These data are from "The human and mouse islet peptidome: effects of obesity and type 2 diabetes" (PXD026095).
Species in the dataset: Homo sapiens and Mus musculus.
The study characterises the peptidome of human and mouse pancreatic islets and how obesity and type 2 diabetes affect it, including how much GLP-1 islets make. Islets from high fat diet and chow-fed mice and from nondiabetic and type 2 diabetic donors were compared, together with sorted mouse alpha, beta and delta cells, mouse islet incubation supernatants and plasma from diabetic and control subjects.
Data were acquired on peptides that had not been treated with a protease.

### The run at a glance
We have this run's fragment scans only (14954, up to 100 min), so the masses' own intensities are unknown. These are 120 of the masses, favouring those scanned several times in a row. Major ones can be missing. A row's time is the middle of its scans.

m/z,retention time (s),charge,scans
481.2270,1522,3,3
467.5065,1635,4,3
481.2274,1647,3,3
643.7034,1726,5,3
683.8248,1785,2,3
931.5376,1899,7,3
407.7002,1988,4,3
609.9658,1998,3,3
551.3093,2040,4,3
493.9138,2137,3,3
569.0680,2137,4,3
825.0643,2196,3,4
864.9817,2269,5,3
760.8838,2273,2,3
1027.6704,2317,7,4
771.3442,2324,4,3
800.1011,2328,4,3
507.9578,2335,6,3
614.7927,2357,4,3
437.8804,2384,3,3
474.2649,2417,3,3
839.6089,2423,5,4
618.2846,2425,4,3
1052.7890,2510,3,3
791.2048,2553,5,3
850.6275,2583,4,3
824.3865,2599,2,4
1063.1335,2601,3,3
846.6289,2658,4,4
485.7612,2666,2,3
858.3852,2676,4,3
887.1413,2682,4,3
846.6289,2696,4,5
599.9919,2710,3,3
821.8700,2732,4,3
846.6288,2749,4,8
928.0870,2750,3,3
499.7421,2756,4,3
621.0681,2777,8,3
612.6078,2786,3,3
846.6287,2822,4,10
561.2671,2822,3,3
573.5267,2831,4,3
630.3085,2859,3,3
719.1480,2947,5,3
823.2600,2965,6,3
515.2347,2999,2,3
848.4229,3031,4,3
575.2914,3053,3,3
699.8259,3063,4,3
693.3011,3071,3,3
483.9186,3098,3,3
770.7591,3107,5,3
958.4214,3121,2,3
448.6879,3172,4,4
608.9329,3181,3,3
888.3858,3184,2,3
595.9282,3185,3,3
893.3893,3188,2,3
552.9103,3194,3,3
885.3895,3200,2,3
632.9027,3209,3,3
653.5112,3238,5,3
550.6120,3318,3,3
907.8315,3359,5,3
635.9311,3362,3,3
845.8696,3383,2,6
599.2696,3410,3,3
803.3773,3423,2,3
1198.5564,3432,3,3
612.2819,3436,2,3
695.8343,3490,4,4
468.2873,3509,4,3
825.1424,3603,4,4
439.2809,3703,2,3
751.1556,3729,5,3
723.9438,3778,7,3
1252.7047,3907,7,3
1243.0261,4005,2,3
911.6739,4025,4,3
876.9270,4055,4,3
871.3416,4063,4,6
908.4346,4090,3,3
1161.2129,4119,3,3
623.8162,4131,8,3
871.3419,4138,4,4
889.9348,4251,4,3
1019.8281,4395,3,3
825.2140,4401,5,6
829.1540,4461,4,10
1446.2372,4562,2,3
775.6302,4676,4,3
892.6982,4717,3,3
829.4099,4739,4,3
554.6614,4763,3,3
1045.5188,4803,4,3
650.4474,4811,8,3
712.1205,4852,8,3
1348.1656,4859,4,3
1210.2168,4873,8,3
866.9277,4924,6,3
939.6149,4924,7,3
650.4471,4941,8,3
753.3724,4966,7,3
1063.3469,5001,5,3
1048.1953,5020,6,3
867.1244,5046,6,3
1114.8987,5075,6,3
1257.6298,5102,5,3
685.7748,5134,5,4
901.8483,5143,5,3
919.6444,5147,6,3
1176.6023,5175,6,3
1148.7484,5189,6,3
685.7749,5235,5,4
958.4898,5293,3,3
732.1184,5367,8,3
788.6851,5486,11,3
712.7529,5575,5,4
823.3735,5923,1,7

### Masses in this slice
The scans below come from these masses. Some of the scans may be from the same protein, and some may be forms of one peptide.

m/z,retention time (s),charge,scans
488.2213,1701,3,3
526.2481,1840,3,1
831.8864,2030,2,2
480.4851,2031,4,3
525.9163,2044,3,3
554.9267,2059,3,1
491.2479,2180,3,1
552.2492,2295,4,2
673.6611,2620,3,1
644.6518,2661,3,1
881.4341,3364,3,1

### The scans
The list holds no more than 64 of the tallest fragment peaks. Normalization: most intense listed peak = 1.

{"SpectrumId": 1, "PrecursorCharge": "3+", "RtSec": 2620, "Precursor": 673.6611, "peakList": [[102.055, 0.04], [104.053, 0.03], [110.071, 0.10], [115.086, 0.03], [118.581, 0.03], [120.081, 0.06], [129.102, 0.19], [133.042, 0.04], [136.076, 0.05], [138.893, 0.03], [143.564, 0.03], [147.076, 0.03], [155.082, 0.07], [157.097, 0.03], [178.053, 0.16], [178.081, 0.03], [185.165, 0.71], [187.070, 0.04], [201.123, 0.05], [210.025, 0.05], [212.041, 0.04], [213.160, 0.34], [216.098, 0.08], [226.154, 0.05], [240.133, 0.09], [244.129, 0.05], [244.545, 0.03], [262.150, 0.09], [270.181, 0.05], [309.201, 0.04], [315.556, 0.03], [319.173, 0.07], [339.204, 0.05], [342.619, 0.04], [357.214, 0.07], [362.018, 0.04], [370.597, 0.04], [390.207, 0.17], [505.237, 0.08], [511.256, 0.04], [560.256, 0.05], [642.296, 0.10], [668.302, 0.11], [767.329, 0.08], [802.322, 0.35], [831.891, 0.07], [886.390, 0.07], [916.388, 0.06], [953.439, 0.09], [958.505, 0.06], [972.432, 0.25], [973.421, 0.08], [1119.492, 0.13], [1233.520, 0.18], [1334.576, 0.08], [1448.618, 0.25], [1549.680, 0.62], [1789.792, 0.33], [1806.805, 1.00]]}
Peptide call: IVGSITNTNFGIC[Carbamidomethyl]HDAGRS - 0.99
Source protein: Colipase (CLPS, P04118, Homo sapiens)
Matched peaks: 110.07 is imm(H), 120.08 is imm(F), 129.10 is int VG-CO, 133.04 is imm(C(cam)), 157.10 is int VG, 185.17 is a2, 187.07 is int DA, 201.12 is int SI, 213.16 is b2, 216.10 is int TN, 244.13 is int VGS, 262.15 is y2, 270.18 is b3, 319.17 is y3, 339.20 is b4-H2O, 357.21 is b4, 390.21 is y4, 505.24 is y5, 560.26 is y10^2+, 642.30 is y6, 802.32 is y7, 831.89 is y15^2+, 953.44 is y18^2+, 972.43 is y9, 1119.49 is y10, 1233.52 is y11, 1334.58 is y12, 1448.62 is y13, 1549.68 is y14, 1789.79 is y17-NH3, 1806.81 is y17

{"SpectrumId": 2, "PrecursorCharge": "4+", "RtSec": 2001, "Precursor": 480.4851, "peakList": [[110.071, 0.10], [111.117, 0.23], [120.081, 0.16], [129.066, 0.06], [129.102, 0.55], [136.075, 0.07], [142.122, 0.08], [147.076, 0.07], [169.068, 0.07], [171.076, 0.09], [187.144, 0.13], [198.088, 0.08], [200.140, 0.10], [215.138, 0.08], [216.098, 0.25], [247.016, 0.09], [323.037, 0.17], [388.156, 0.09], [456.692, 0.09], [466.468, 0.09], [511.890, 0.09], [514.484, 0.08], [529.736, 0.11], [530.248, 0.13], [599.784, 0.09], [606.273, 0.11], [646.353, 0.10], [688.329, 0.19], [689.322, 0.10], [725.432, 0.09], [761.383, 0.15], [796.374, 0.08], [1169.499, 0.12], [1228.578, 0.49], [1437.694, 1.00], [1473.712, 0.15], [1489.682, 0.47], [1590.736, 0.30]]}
Peptide call: ITNTNFGIC[Carbamidomethyl]HDAGRSKQ - 0.99
Source protein: Colipase (CLPS, P04118, Homo sapiens)
Matched peaks: 110.07 is imm(H), 120.08 is imm(F), 129.07 is y1-H2O, 147.08 is y1, 187.14 is a2, 215.14 is b2, 529.74 is y9^2+, 606.27 is y11-NH3^2+, 646.35 is y6, 688.33 is y12^2+, 761.38 is y7, 1228.58 is y11, 1489.68 is y13, 1590.74 is y14

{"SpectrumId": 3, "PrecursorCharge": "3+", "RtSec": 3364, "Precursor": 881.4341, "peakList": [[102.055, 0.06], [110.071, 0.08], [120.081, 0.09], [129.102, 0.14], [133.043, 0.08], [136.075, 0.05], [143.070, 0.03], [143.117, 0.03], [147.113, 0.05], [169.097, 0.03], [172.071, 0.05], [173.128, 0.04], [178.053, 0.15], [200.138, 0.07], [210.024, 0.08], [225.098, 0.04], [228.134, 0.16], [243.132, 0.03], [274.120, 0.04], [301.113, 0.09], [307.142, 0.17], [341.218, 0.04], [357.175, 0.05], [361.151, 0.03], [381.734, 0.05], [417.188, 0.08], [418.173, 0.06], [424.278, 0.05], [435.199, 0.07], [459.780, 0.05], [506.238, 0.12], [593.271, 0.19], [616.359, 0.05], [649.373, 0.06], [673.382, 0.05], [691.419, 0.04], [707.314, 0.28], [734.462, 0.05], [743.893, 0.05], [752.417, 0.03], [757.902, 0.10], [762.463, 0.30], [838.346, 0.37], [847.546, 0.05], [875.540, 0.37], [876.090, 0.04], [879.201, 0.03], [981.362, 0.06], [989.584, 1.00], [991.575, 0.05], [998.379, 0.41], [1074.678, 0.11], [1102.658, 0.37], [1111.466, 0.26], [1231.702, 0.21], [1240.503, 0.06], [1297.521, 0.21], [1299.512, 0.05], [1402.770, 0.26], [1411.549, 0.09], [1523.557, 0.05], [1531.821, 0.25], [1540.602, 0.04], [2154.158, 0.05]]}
Peptide call: APGPRGIIINLENGELC[Carbamidomethyl]MNSAQC[Carbamidomethyl]K - 0.99
Source protein: Colipase (CLPS, P04118, Homo sapiens)
Matched peaks: 102.06 is imm(E), 129.10 is y1-H2O, 133.04 is imm(C(cam)), 147.11 is y1, 169.10 is b2, 172.07 is int NG, 200.14 is int IN-CO, 228.13 is int IN, 243.13 is int LE, 274.12 is int LC[Carbamidomethyl], 301.11 is int ENG, 307.14 is y2, 341.22 is int IIN, 357.18 is int NLE, 381.73 is b8^2+, 417.19 is y3-H2O, 418.17 is y3-NH3, 435.20 is y3, 506.24 is y4, 593.27 is y5, 616.36 is b12^2+, 649.37 is b7, 673.38 is b13^2+, 707.31 is y6, 734.46 is a8, 757.90 is b15-NH3^2+, 762.46 is b8, 838.35 is y7, 847.55 is a9, 875.54 is b9, 981.36 is y8-NH3, 989.58 is b10, 998.38 is y8, 1074.68 is a11, 1102.66 is b11, 1111.47 is y9, 1231.70 is b12, 1240.50 is y10, 1297.52 is y11, 1402.77 is b14, 1411.55 is y12, 1523.56 is y13-NH3, 1531.82 is b15, 1540.60 is y13

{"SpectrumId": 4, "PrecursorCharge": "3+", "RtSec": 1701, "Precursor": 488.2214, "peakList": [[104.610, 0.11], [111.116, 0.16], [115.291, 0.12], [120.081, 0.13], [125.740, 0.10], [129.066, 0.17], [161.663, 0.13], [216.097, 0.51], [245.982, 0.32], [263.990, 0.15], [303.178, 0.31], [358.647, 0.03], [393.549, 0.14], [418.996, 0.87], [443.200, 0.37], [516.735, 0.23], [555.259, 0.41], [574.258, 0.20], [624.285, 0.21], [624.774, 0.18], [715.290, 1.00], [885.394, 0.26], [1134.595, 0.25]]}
Peptide call: TNTNFGIC[Carbamidomethyl]HDAGR - 0.99
Source protein: Colipase (CLPS, P04118, Homo sapiens)
Matched peaks: 120.08 is imm(F), 129.07 is int AG, 216.10 is b2, 303.18 is y3, 443.20 is y8^2+, 516.74 is y9^2+, 555.26 is y5, 624.29 is y11^2+, 715.29 is y6, 885.39 is y8

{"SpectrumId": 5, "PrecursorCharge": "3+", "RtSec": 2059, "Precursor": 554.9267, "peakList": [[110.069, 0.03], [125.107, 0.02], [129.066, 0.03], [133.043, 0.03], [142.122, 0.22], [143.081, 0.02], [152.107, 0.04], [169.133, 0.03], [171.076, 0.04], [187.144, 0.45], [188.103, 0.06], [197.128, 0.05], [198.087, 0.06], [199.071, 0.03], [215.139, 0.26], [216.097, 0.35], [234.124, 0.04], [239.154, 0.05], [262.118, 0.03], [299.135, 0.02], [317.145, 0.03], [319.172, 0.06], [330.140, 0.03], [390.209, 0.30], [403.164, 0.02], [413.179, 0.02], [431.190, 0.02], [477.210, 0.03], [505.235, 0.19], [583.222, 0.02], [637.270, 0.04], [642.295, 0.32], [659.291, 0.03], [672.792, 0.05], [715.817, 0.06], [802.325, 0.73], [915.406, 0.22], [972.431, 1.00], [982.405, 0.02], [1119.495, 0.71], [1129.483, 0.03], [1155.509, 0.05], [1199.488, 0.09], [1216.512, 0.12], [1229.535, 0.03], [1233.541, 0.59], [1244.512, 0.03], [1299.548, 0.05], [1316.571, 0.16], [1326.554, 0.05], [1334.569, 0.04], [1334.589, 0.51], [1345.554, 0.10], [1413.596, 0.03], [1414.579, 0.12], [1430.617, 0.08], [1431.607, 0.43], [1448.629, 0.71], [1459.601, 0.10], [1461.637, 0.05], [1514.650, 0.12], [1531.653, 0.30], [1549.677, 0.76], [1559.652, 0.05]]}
Against scan 2, this peptide measures about 256.15 Da lighter. The peaks in common include scan 2's b2. Moved by the same mass: scan 2's y6 to 390.21 (y4 here), y7 to 505.24 (y5 here), y11 to 972.43 (y9 here), y13 to 1233.54 (y11 here), y14 to 1334.59 (y12 here).
Peptide call: ITNTNFGIC[Carbamidomethyl]HDAGRS - 0.99
Source protein: Colipase (CLPS, P04118, Homo sapiens)
Matched peaks: 110.07 is imm(H), 129.07 is int AG, 133.04 is imm(C(cam)), 187.14 is a2, 188.10 is int TN-CO, 197.13 is b2-H2O, 198.09 is int TN-H2O, 215.14 is b2, 216.10 is int TN, 234.12 is int NF-CO, 262.12 is int NF, 299.14 is int TNT-H2O, 317.15 is int TNT, 319.17 is y3, 330.14 is int NTN, 390.21 is y4, 431.19 is int TNTN, 477.21 is int NTNF, 505.24 is y5, 642.30 is y6, 659.29 is y12-NH3^2+, 715.82 is y13-H2O^2+, 802.33 is y7, 915.41 is y8, 972.43 is y9, 1119.50 is y10, 1216.51 is y11-NH3, 1233.54 is y11, 1316.57 is y12-H2O, 1334.59 is y12, 1430.62 is y13-H2O, 1431.61 is y13-NH3, 1448.63 is y13, 1549.68 is y14

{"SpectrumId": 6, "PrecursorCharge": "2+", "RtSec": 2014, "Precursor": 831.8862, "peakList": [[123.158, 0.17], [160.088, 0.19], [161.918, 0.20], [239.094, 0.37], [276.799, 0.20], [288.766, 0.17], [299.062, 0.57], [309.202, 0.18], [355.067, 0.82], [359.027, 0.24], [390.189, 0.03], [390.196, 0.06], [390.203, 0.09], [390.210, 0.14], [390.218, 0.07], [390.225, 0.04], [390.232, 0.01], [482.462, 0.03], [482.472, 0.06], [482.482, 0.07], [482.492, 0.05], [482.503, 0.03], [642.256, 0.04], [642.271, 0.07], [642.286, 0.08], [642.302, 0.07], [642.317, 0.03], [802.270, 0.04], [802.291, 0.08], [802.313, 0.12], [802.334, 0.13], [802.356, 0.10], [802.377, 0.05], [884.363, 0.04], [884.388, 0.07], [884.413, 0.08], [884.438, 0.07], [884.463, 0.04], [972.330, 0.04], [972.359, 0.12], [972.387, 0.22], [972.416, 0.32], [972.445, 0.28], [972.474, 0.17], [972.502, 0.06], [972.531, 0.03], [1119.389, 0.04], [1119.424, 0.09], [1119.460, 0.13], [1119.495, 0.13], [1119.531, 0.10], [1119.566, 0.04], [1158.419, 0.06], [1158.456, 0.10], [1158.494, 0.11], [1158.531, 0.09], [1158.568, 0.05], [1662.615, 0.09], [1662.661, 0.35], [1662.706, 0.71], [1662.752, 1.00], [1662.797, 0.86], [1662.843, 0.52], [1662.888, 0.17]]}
Same neutral mass as scan 5, at another charge. Recurring here: that scan's y4, y6, y7, y9 and y10.
Peptide call: ITNTNFGIC[Carbamidomethyl]HDAGRS - 0.90
Source protein: Colipase (CLPS, P04118, Homo sapiens)
Matched peaks: 390.21 is y4, 642.30 is y6, 802.33 is y7, 972.45 is y9, 1119.50 is y10, 1158.53 is b10

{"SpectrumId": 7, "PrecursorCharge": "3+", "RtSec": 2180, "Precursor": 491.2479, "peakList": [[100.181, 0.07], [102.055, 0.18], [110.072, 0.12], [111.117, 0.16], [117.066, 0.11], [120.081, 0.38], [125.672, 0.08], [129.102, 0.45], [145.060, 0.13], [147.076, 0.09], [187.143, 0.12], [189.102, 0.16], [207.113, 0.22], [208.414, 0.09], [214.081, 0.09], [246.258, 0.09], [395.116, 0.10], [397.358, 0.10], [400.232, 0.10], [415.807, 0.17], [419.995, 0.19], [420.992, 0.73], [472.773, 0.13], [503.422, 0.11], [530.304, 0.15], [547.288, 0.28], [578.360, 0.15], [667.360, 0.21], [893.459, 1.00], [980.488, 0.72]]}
Peptide call: GSSFLSPEHQRVQ - 0.99
Source protein: Appetite-regulating hormone (GHRL, Q9UBU3, Homo sapiens)
Matched peaks: 102.06 is imm(E), 110.07 is imm(H), 117.07 is a2, 120.08 is imm(F), 145.06 is b2, 147.08 is y1, 214.08 is b3-H2O, 530.30 is y4, 547.29 is y9^2+, 667.36 is y5, 893.46 is y7, 980.49 is y8

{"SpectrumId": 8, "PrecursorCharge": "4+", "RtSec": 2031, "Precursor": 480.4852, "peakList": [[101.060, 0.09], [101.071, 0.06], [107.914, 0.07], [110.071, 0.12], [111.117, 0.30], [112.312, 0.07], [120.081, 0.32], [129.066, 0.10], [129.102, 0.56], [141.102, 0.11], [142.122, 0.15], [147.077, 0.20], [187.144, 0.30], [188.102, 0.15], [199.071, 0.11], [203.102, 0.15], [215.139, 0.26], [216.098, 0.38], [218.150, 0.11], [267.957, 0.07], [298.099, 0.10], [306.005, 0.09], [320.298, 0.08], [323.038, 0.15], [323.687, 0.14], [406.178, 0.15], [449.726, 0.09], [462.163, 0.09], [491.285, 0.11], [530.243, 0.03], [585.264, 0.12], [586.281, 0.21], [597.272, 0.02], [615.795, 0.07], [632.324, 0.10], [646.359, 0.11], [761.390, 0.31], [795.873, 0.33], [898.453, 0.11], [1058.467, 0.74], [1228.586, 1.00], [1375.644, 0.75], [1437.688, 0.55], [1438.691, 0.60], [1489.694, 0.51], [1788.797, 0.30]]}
The same precursor as scan 2. Shared peaks include that scan's b2, y1, y6, y7, y11 and y13.
Peptide call: ITNTNFGIC[Carbamidomethyl]HDAGRSKQ - 0.99
Source protein: Colipase (CLPS, P04118, Homo sapiens)
Matched peaks: 101.07 is imm(Q), 110.07 is imm(H), 120.08 is imm(F), 129.07 is y1-H2O, 147.08 is y1, 187.14 is a2, 188.10 is int TN-CO, 215.14 is b2, 216.10 is int TN, 298.10 is int C[Carbamidomethyl]H, 323.69 is y6^2+, 449.73 is y8^2+, 586.28 is y10^2+, 646.36 is y6, 761.39 is y7, 795.87 is y14^2+, 898.45 is y8, 1058.47 is y9, 1228.59 is y11, 1375.64 is y12, 1489.69 is y13, 1788.80 is y16-NH3

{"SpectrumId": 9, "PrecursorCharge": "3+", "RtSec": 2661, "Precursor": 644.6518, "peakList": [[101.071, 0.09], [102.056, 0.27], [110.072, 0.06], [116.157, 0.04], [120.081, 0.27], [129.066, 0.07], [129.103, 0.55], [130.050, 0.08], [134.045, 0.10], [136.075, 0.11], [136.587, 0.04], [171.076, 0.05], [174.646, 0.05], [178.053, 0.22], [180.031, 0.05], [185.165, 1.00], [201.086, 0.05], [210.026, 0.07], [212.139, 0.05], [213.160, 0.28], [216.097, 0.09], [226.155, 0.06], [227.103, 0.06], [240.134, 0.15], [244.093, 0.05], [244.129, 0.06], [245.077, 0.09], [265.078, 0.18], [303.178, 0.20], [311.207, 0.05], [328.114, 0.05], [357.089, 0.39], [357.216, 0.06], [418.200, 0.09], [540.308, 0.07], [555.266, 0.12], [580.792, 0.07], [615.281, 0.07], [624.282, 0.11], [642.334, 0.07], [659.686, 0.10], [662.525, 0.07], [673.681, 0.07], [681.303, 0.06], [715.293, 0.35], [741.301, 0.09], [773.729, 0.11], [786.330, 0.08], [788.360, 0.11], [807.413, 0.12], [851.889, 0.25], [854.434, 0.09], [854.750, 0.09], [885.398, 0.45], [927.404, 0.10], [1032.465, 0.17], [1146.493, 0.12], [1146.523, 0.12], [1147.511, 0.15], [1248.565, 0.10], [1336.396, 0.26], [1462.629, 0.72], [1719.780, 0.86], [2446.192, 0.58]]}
Against scan 1, this peptide measures about 87.03 Da lighter. Recurring here: that scan's b2 and b4. Moved by the same mass: scan 1's y4 to 303.18 (y3 here), y5 to 418.20 (y4 here), y6 to 555.27 (y5 here), y7 to 715.29 (y6 here), y9 to 885.40 (y8 here).
Peptide call: IVGSITNTNFGIC[Carbamidomethyl]HDAGR - 0.99
Source protein: Colipase (CLPS, P04118, Homo sapiens)
Matched peaks: 101.07 is int AG-CO, 110.07 is imm(H), 120.08 is imm(F), 129.07 is int AG, 185.17 is a2, 213.16 is b2, 216.10 is int TN, 244.09 is int DAG, 244.13 is int VGS, 303.18 is y3, 357.22 is b4, 418.20 is y4, 555.27 is y5, 615.28 is y11-H2O^2+, 624.28 is y11^2+, 681.30 is y12^2+, 715.29 is y6, 788.36 is y14^2+, 851.89 is y16-NH3^2+, 885.40 is y8, 1032.47 is y9, 1146.52 is y10, 1462.63 is y13, 1719.78 is y16

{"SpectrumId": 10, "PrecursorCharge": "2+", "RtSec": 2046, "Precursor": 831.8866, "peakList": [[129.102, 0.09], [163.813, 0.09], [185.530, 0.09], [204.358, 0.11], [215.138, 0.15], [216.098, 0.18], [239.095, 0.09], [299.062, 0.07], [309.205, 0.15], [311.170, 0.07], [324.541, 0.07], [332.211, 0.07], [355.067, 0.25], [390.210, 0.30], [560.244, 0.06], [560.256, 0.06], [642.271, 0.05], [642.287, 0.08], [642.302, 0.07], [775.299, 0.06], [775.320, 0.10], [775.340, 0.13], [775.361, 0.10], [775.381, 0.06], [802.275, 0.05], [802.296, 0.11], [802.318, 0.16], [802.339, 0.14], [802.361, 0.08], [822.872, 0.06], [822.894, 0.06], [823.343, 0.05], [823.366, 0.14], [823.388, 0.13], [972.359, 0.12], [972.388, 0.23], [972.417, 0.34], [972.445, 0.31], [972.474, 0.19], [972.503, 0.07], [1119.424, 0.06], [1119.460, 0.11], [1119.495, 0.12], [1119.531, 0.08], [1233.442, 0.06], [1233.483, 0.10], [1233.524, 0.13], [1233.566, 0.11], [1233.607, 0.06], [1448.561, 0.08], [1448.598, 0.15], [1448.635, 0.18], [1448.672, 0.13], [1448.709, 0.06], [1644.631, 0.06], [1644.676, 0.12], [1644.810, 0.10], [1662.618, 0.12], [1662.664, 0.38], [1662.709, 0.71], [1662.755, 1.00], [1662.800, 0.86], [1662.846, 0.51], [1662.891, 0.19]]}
Same neutral mass as scan 5, in a different charge state and at about the same time. The peaks in common include scan 5's b2, y4, y6, y7, y9, y10, y11 and y13.
Peptide call: ITNTNFGIC[Carbamidomethyl]HDAGRS - 0.99
Source protein: Colipase (CLPS, P04118, Homo sapiens)
Matched peaks: 215.14 is b2, 311.17 is b3-H2O, 390.21 is y4, 560.26 is y10^2+, 642.30 is y6, 775.34 is y14^2+, 802.32 is y7, 822.87 is parent-H2O^2+, 823.37 is parent-NH3^2+, 972.45 is y9, 1119.50 is y10, 1233.52 is y11, 1448.64 is y13, 1662.76 is parent

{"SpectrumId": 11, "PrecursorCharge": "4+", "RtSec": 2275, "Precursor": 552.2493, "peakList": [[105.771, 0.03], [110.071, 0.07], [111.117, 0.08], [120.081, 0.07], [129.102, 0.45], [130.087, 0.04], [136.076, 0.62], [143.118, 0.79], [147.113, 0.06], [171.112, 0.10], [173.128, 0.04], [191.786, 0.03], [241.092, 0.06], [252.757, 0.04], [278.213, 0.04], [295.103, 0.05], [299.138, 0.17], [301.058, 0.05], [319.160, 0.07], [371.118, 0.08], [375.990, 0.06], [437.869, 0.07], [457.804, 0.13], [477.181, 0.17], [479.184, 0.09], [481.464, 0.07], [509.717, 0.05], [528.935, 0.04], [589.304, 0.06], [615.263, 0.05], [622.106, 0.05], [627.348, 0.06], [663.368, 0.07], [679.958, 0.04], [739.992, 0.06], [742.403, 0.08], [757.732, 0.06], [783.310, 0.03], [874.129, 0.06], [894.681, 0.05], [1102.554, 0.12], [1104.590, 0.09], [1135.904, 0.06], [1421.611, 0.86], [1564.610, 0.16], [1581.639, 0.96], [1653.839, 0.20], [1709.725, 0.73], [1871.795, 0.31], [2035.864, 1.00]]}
Peptide call: GIYYKC[Carbamidomethyl]PC[Carbamidomethyl]ERGLTC[Carbamidomethyl]EGDK - 0.90
Source protein: Colipase (CLPS, P04118, Homo sapiens)
Matched peaks: 129.10 is y1-H2O, 130.09 is y1-NH3, 136.08 is imm(Y), 143.12 is a2, 147.11 is y1, 171.11 is b2, 319.16 is y3, 509.72 is y16^4+, 1421.61 is y12, 1564.61 is y13-NH3, 1581.64 is y13, 1709.73 is y14, 2035.86 is y16

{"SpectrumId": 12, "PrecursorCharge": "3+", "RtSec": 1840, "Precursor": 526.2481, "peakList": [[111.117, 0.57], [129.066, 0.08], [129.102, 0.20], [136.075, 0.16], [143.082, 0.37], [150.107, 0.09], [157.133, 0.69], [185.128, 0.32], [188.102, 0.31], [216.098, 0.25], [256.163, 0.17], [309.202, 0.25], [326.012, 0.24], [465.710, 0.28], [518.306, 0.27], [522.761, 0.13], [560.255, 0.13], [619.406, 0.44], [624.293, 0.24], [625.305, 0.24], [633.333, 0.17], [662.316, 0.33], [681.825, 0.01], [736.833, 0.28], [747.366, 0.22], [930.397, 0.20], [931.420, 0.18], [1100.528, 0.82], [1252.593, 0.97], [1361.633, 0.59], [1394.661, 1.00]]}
Peptide call: NTNFGIC[Carbamidomethyl]HDAGRSK - 0.90
Source protein: Colipase (CLPS, P04118, Homo sapiens)
Matched peaks: 129.10 is y1-H2O, 188.10 is a2, 216.10 is b2, 465.71 is y8^2+, 518.31 is y5, 624.29 is y11^2+, 633.33 is y6, 1100.53 is y10, 1361.63 is y12

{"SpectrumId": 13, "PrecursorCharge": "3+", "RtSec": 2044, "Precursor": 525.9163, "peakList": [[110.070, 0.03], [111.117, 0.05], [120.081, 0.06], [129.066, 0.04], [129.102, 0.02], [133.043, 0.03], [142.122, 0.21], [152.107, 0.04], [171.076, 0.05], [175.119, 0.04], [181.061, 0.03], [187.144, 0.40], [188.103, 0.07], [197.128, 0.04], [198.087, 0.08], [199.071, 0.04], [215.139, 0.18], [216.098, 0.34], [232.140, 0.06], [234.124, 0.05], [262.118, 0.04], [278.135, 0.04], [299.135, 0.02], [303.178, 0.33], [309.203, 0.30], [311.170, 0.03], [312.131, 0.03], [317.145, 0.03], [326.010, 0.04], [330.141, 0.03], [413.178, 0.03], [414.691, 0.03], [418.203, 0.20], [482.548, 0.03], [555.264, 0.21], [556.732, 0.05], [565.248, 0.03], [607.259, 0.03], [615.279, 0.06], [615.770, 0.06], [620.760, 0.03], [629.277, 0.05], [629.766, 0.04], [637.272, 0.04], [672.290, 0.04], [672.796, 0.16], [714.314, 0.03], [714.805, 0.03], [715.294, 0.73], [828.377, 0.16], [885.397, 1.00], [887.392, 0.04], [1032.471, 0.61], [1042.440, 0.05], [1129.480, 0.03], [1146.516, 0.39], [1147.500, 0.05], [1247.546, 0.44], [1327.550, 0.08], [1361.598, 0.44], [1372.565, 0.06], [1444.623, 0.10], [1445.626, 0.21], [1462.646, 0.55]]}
Compared with scan 6, this peptide measures about 87.03 Da lighter. Shifted by that mass: scan 6's y4 to 303.18 (y3 here), y6 to 555.26 (y5 here), y7 to 715.29 (y6 here), y9 to 885.40 (y8 here), y10 to 1032.47 (y9 here).
Peptide call: ITNTNFGIC[Carbamidomethyl]HDAGR - 0.99
Source protein: Colipase (CLPS, P04118, Homo sapiens)
Matched peaks: 110.07 is imm(H), 120.08 is imm(F), 129.07 is int AG, 133.04 is imm(C(cam)), 175.12 is y1, 187.14 is a2, 188.10 is int TN-CO, 197.13 is b2-H2O, 198.09 is int TN-H2O, 215.14 is b2, 216.10 is int TN, 232.14 is y2, 234.12 is int NF-CO, 262.12 is int NF, 278.14 is y5^2+, 299.14 is int TNT-H2O, 303.18 is y3, 311.17 is b3-H2O, 312.13 is int NTN-H2O, 317.15 is int TNT, 330.14 is int NTN, 414.69 is y7^2+, 418.20 is y4, 555.26 is y5, 565.25 is y10-NH3^2+, 615.28 is y11-H2O^2+, 615.77 is y11-NH3^2+, 672.80 is b12^2+, 715.29 is y6, 828.38 is y7, 885.40 is y8, 1032.47 is y9, 1129.48 is y10-NH3, 1146.52 is y10, 1247.55 is y11, 1361.60 is y12, 1444.62 is y13-H2O, 1445.63 is y13-NH3, 1462.65 is y13

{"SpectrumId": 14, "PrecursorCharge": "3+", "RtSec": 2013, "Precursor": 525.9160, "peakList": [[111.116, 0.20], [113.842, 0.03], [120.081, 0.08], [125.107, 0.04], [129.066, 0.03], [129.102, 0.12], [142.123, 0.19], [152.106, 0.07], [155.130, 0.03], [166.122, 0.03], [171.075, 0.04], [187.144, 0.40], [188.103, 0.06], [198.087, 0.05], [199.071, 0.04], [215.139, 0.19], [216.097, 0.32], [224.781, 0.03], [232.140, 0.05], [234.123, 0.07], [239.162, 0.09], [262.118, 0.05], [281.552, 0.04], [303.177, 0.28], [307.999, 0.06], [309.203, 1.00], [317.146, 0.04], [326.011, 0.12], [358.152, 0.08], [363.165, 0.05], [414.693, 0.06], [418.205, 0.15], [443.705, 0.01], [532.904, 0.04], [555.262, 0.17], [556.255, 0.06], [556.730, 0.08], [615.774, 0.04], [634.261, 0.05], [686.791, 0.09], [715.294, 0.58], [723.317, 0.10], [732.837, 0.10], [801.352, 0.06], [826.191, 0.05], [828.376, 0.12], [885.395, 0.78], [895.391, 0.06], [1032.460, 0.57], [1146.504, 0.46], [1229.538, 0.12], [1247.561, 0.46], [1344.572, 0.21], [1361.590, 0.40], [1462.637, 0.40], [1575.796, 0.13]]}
Same precursor as scan 13. The peaks in common include scan 13's y7, y7^2+, y8, y9, y10, y11, y12 and y13.
Peptide call: ITNTNFGIC[Carbamidomethyl]HDAGR - 0.99
Source protein: Colipase (CLPS, P04118, Homo sapiens)
Matched peaks: 120.08 is imm(F), 129.07 is int AG, 187.14 is a2, 188.10 is int TN-CO, 198.09 is int TN-H2O, 215.14 is b2, 216.10 is int TN, 232.14 is y2, 234.12 is int NF-CO, 262.12 is int NF, 303.18 is y3, 317.15 is int TNT, 358.15 is y6^2+, 363.17 is int TNF, 414.69 is y7^2+, 418.21 is y4, 555.26 is y5, 615.77 is y11-NH3^2+, 715.29 is y6, 723.32 is y13-NH3^2+, 828.38 is y7, 885.40 is y8, 1032.46 is y9, 1146.50 is y10, 1229.54 is y11-H2O, 1247.56 is y11, 1344.57 is y12-NH3, 1361.59 is y12, 1462.64 is y13

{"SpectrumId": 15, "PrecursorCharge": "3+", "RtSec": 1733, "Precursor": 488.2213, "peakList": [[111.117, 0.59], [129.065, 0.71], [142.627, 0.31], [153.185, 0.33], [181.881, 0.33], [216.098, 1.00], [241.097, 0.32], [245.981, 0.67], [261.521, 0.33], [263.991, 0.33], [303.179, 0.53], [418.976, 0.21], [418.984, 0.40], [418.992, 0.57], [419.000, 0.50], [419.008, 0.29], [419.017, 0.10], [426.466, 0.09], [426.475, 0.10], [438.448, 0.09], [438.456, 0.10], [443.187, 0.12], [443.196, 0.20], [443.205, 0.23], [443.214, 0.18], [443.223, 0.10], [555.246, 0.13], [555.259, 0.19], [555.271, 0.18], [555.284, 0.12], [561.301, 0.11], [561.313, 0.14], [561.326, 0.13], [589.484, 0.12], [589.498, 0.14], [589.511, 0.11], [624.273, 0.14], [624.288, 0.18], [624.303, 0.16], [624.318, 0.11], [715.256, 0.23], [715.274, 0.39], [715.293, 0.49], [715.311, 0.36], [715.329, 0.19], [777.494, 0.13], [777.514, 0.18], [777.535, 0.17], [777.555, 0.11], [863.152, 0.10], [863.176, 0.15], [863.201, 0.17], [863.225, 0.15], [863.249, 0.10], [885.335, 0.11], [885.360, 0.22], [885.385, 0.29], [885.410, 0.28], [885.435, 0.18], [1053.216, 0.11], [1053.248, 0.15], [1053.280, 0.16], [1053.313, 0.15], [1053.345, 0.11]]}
The same precursor as scan 4. Recurring here: scan 4's b2, y3, y5, y6, y8, y8^2+ and y11^2+.
Peptide call: TNTNFGIC[Carbamidomethyl]HDAGR - 0.90
Source protein: Colipase (CLPS, P04118, Homo sapiens)
Matched peaks: 216.10 is b2, 303.18 is y3, 443.21 is y8^2+, 555.26 is y5, 624.29 is y11^2+, 715.29 is y6, 885.41 is y8

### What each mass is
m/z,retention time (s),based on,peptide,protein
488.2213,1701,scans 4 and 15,TNTNFGIC[Carbamidomethyl]HDAGR,CLPS
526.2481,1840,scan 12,NTNFGIC[Carbamidomethyl]HDAGRSK,CLPS
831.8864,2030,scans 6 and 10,ITNTNFGIC[Carbamidomethyl]HDAGRS,CLPS
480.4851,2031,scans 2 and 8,ITNTNFGIC[Carbamidomethyl]HDAGRSKQ,CLPS
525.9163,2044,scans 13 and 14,ITNTNFGIC[Carbamidomethyl]HDAGR,CLPS
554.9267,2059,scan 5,ITNTNFGIC[Carbamidomethyl]HDAGRS,CLPS
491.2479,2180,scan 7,GSSFLSPEHQRVQ,GHRL
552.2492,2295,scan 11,GIYYKC[Carbamidomethyl]PC[Carbamidomethyl]ERGLTC[Carbamidomethyl]EGDK,CLPS
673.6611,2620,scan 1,IVGSITNTNFGIC[Carbamidomethyl]HDAGRS,CLPS
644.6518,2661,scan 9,IVGSITNTNFGIC[Carbamidomethyl]HDAGR,CLPS
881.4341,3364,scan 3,APGPRGIIINLENGELC[Carbamidomethyl]MNSAQC[Carbamidomethyl]K,CLPS

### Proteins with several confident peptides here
- Scans 1, 2, 3, 4, 5, 6, 8, 9, 10, 11, 12, 13, 14 and 15: 9 peptides of Colipase (CLPS, P04118, Homo sapiens). These scans cover residues 18-41, 73-90 and 92-112 of its 112 residues.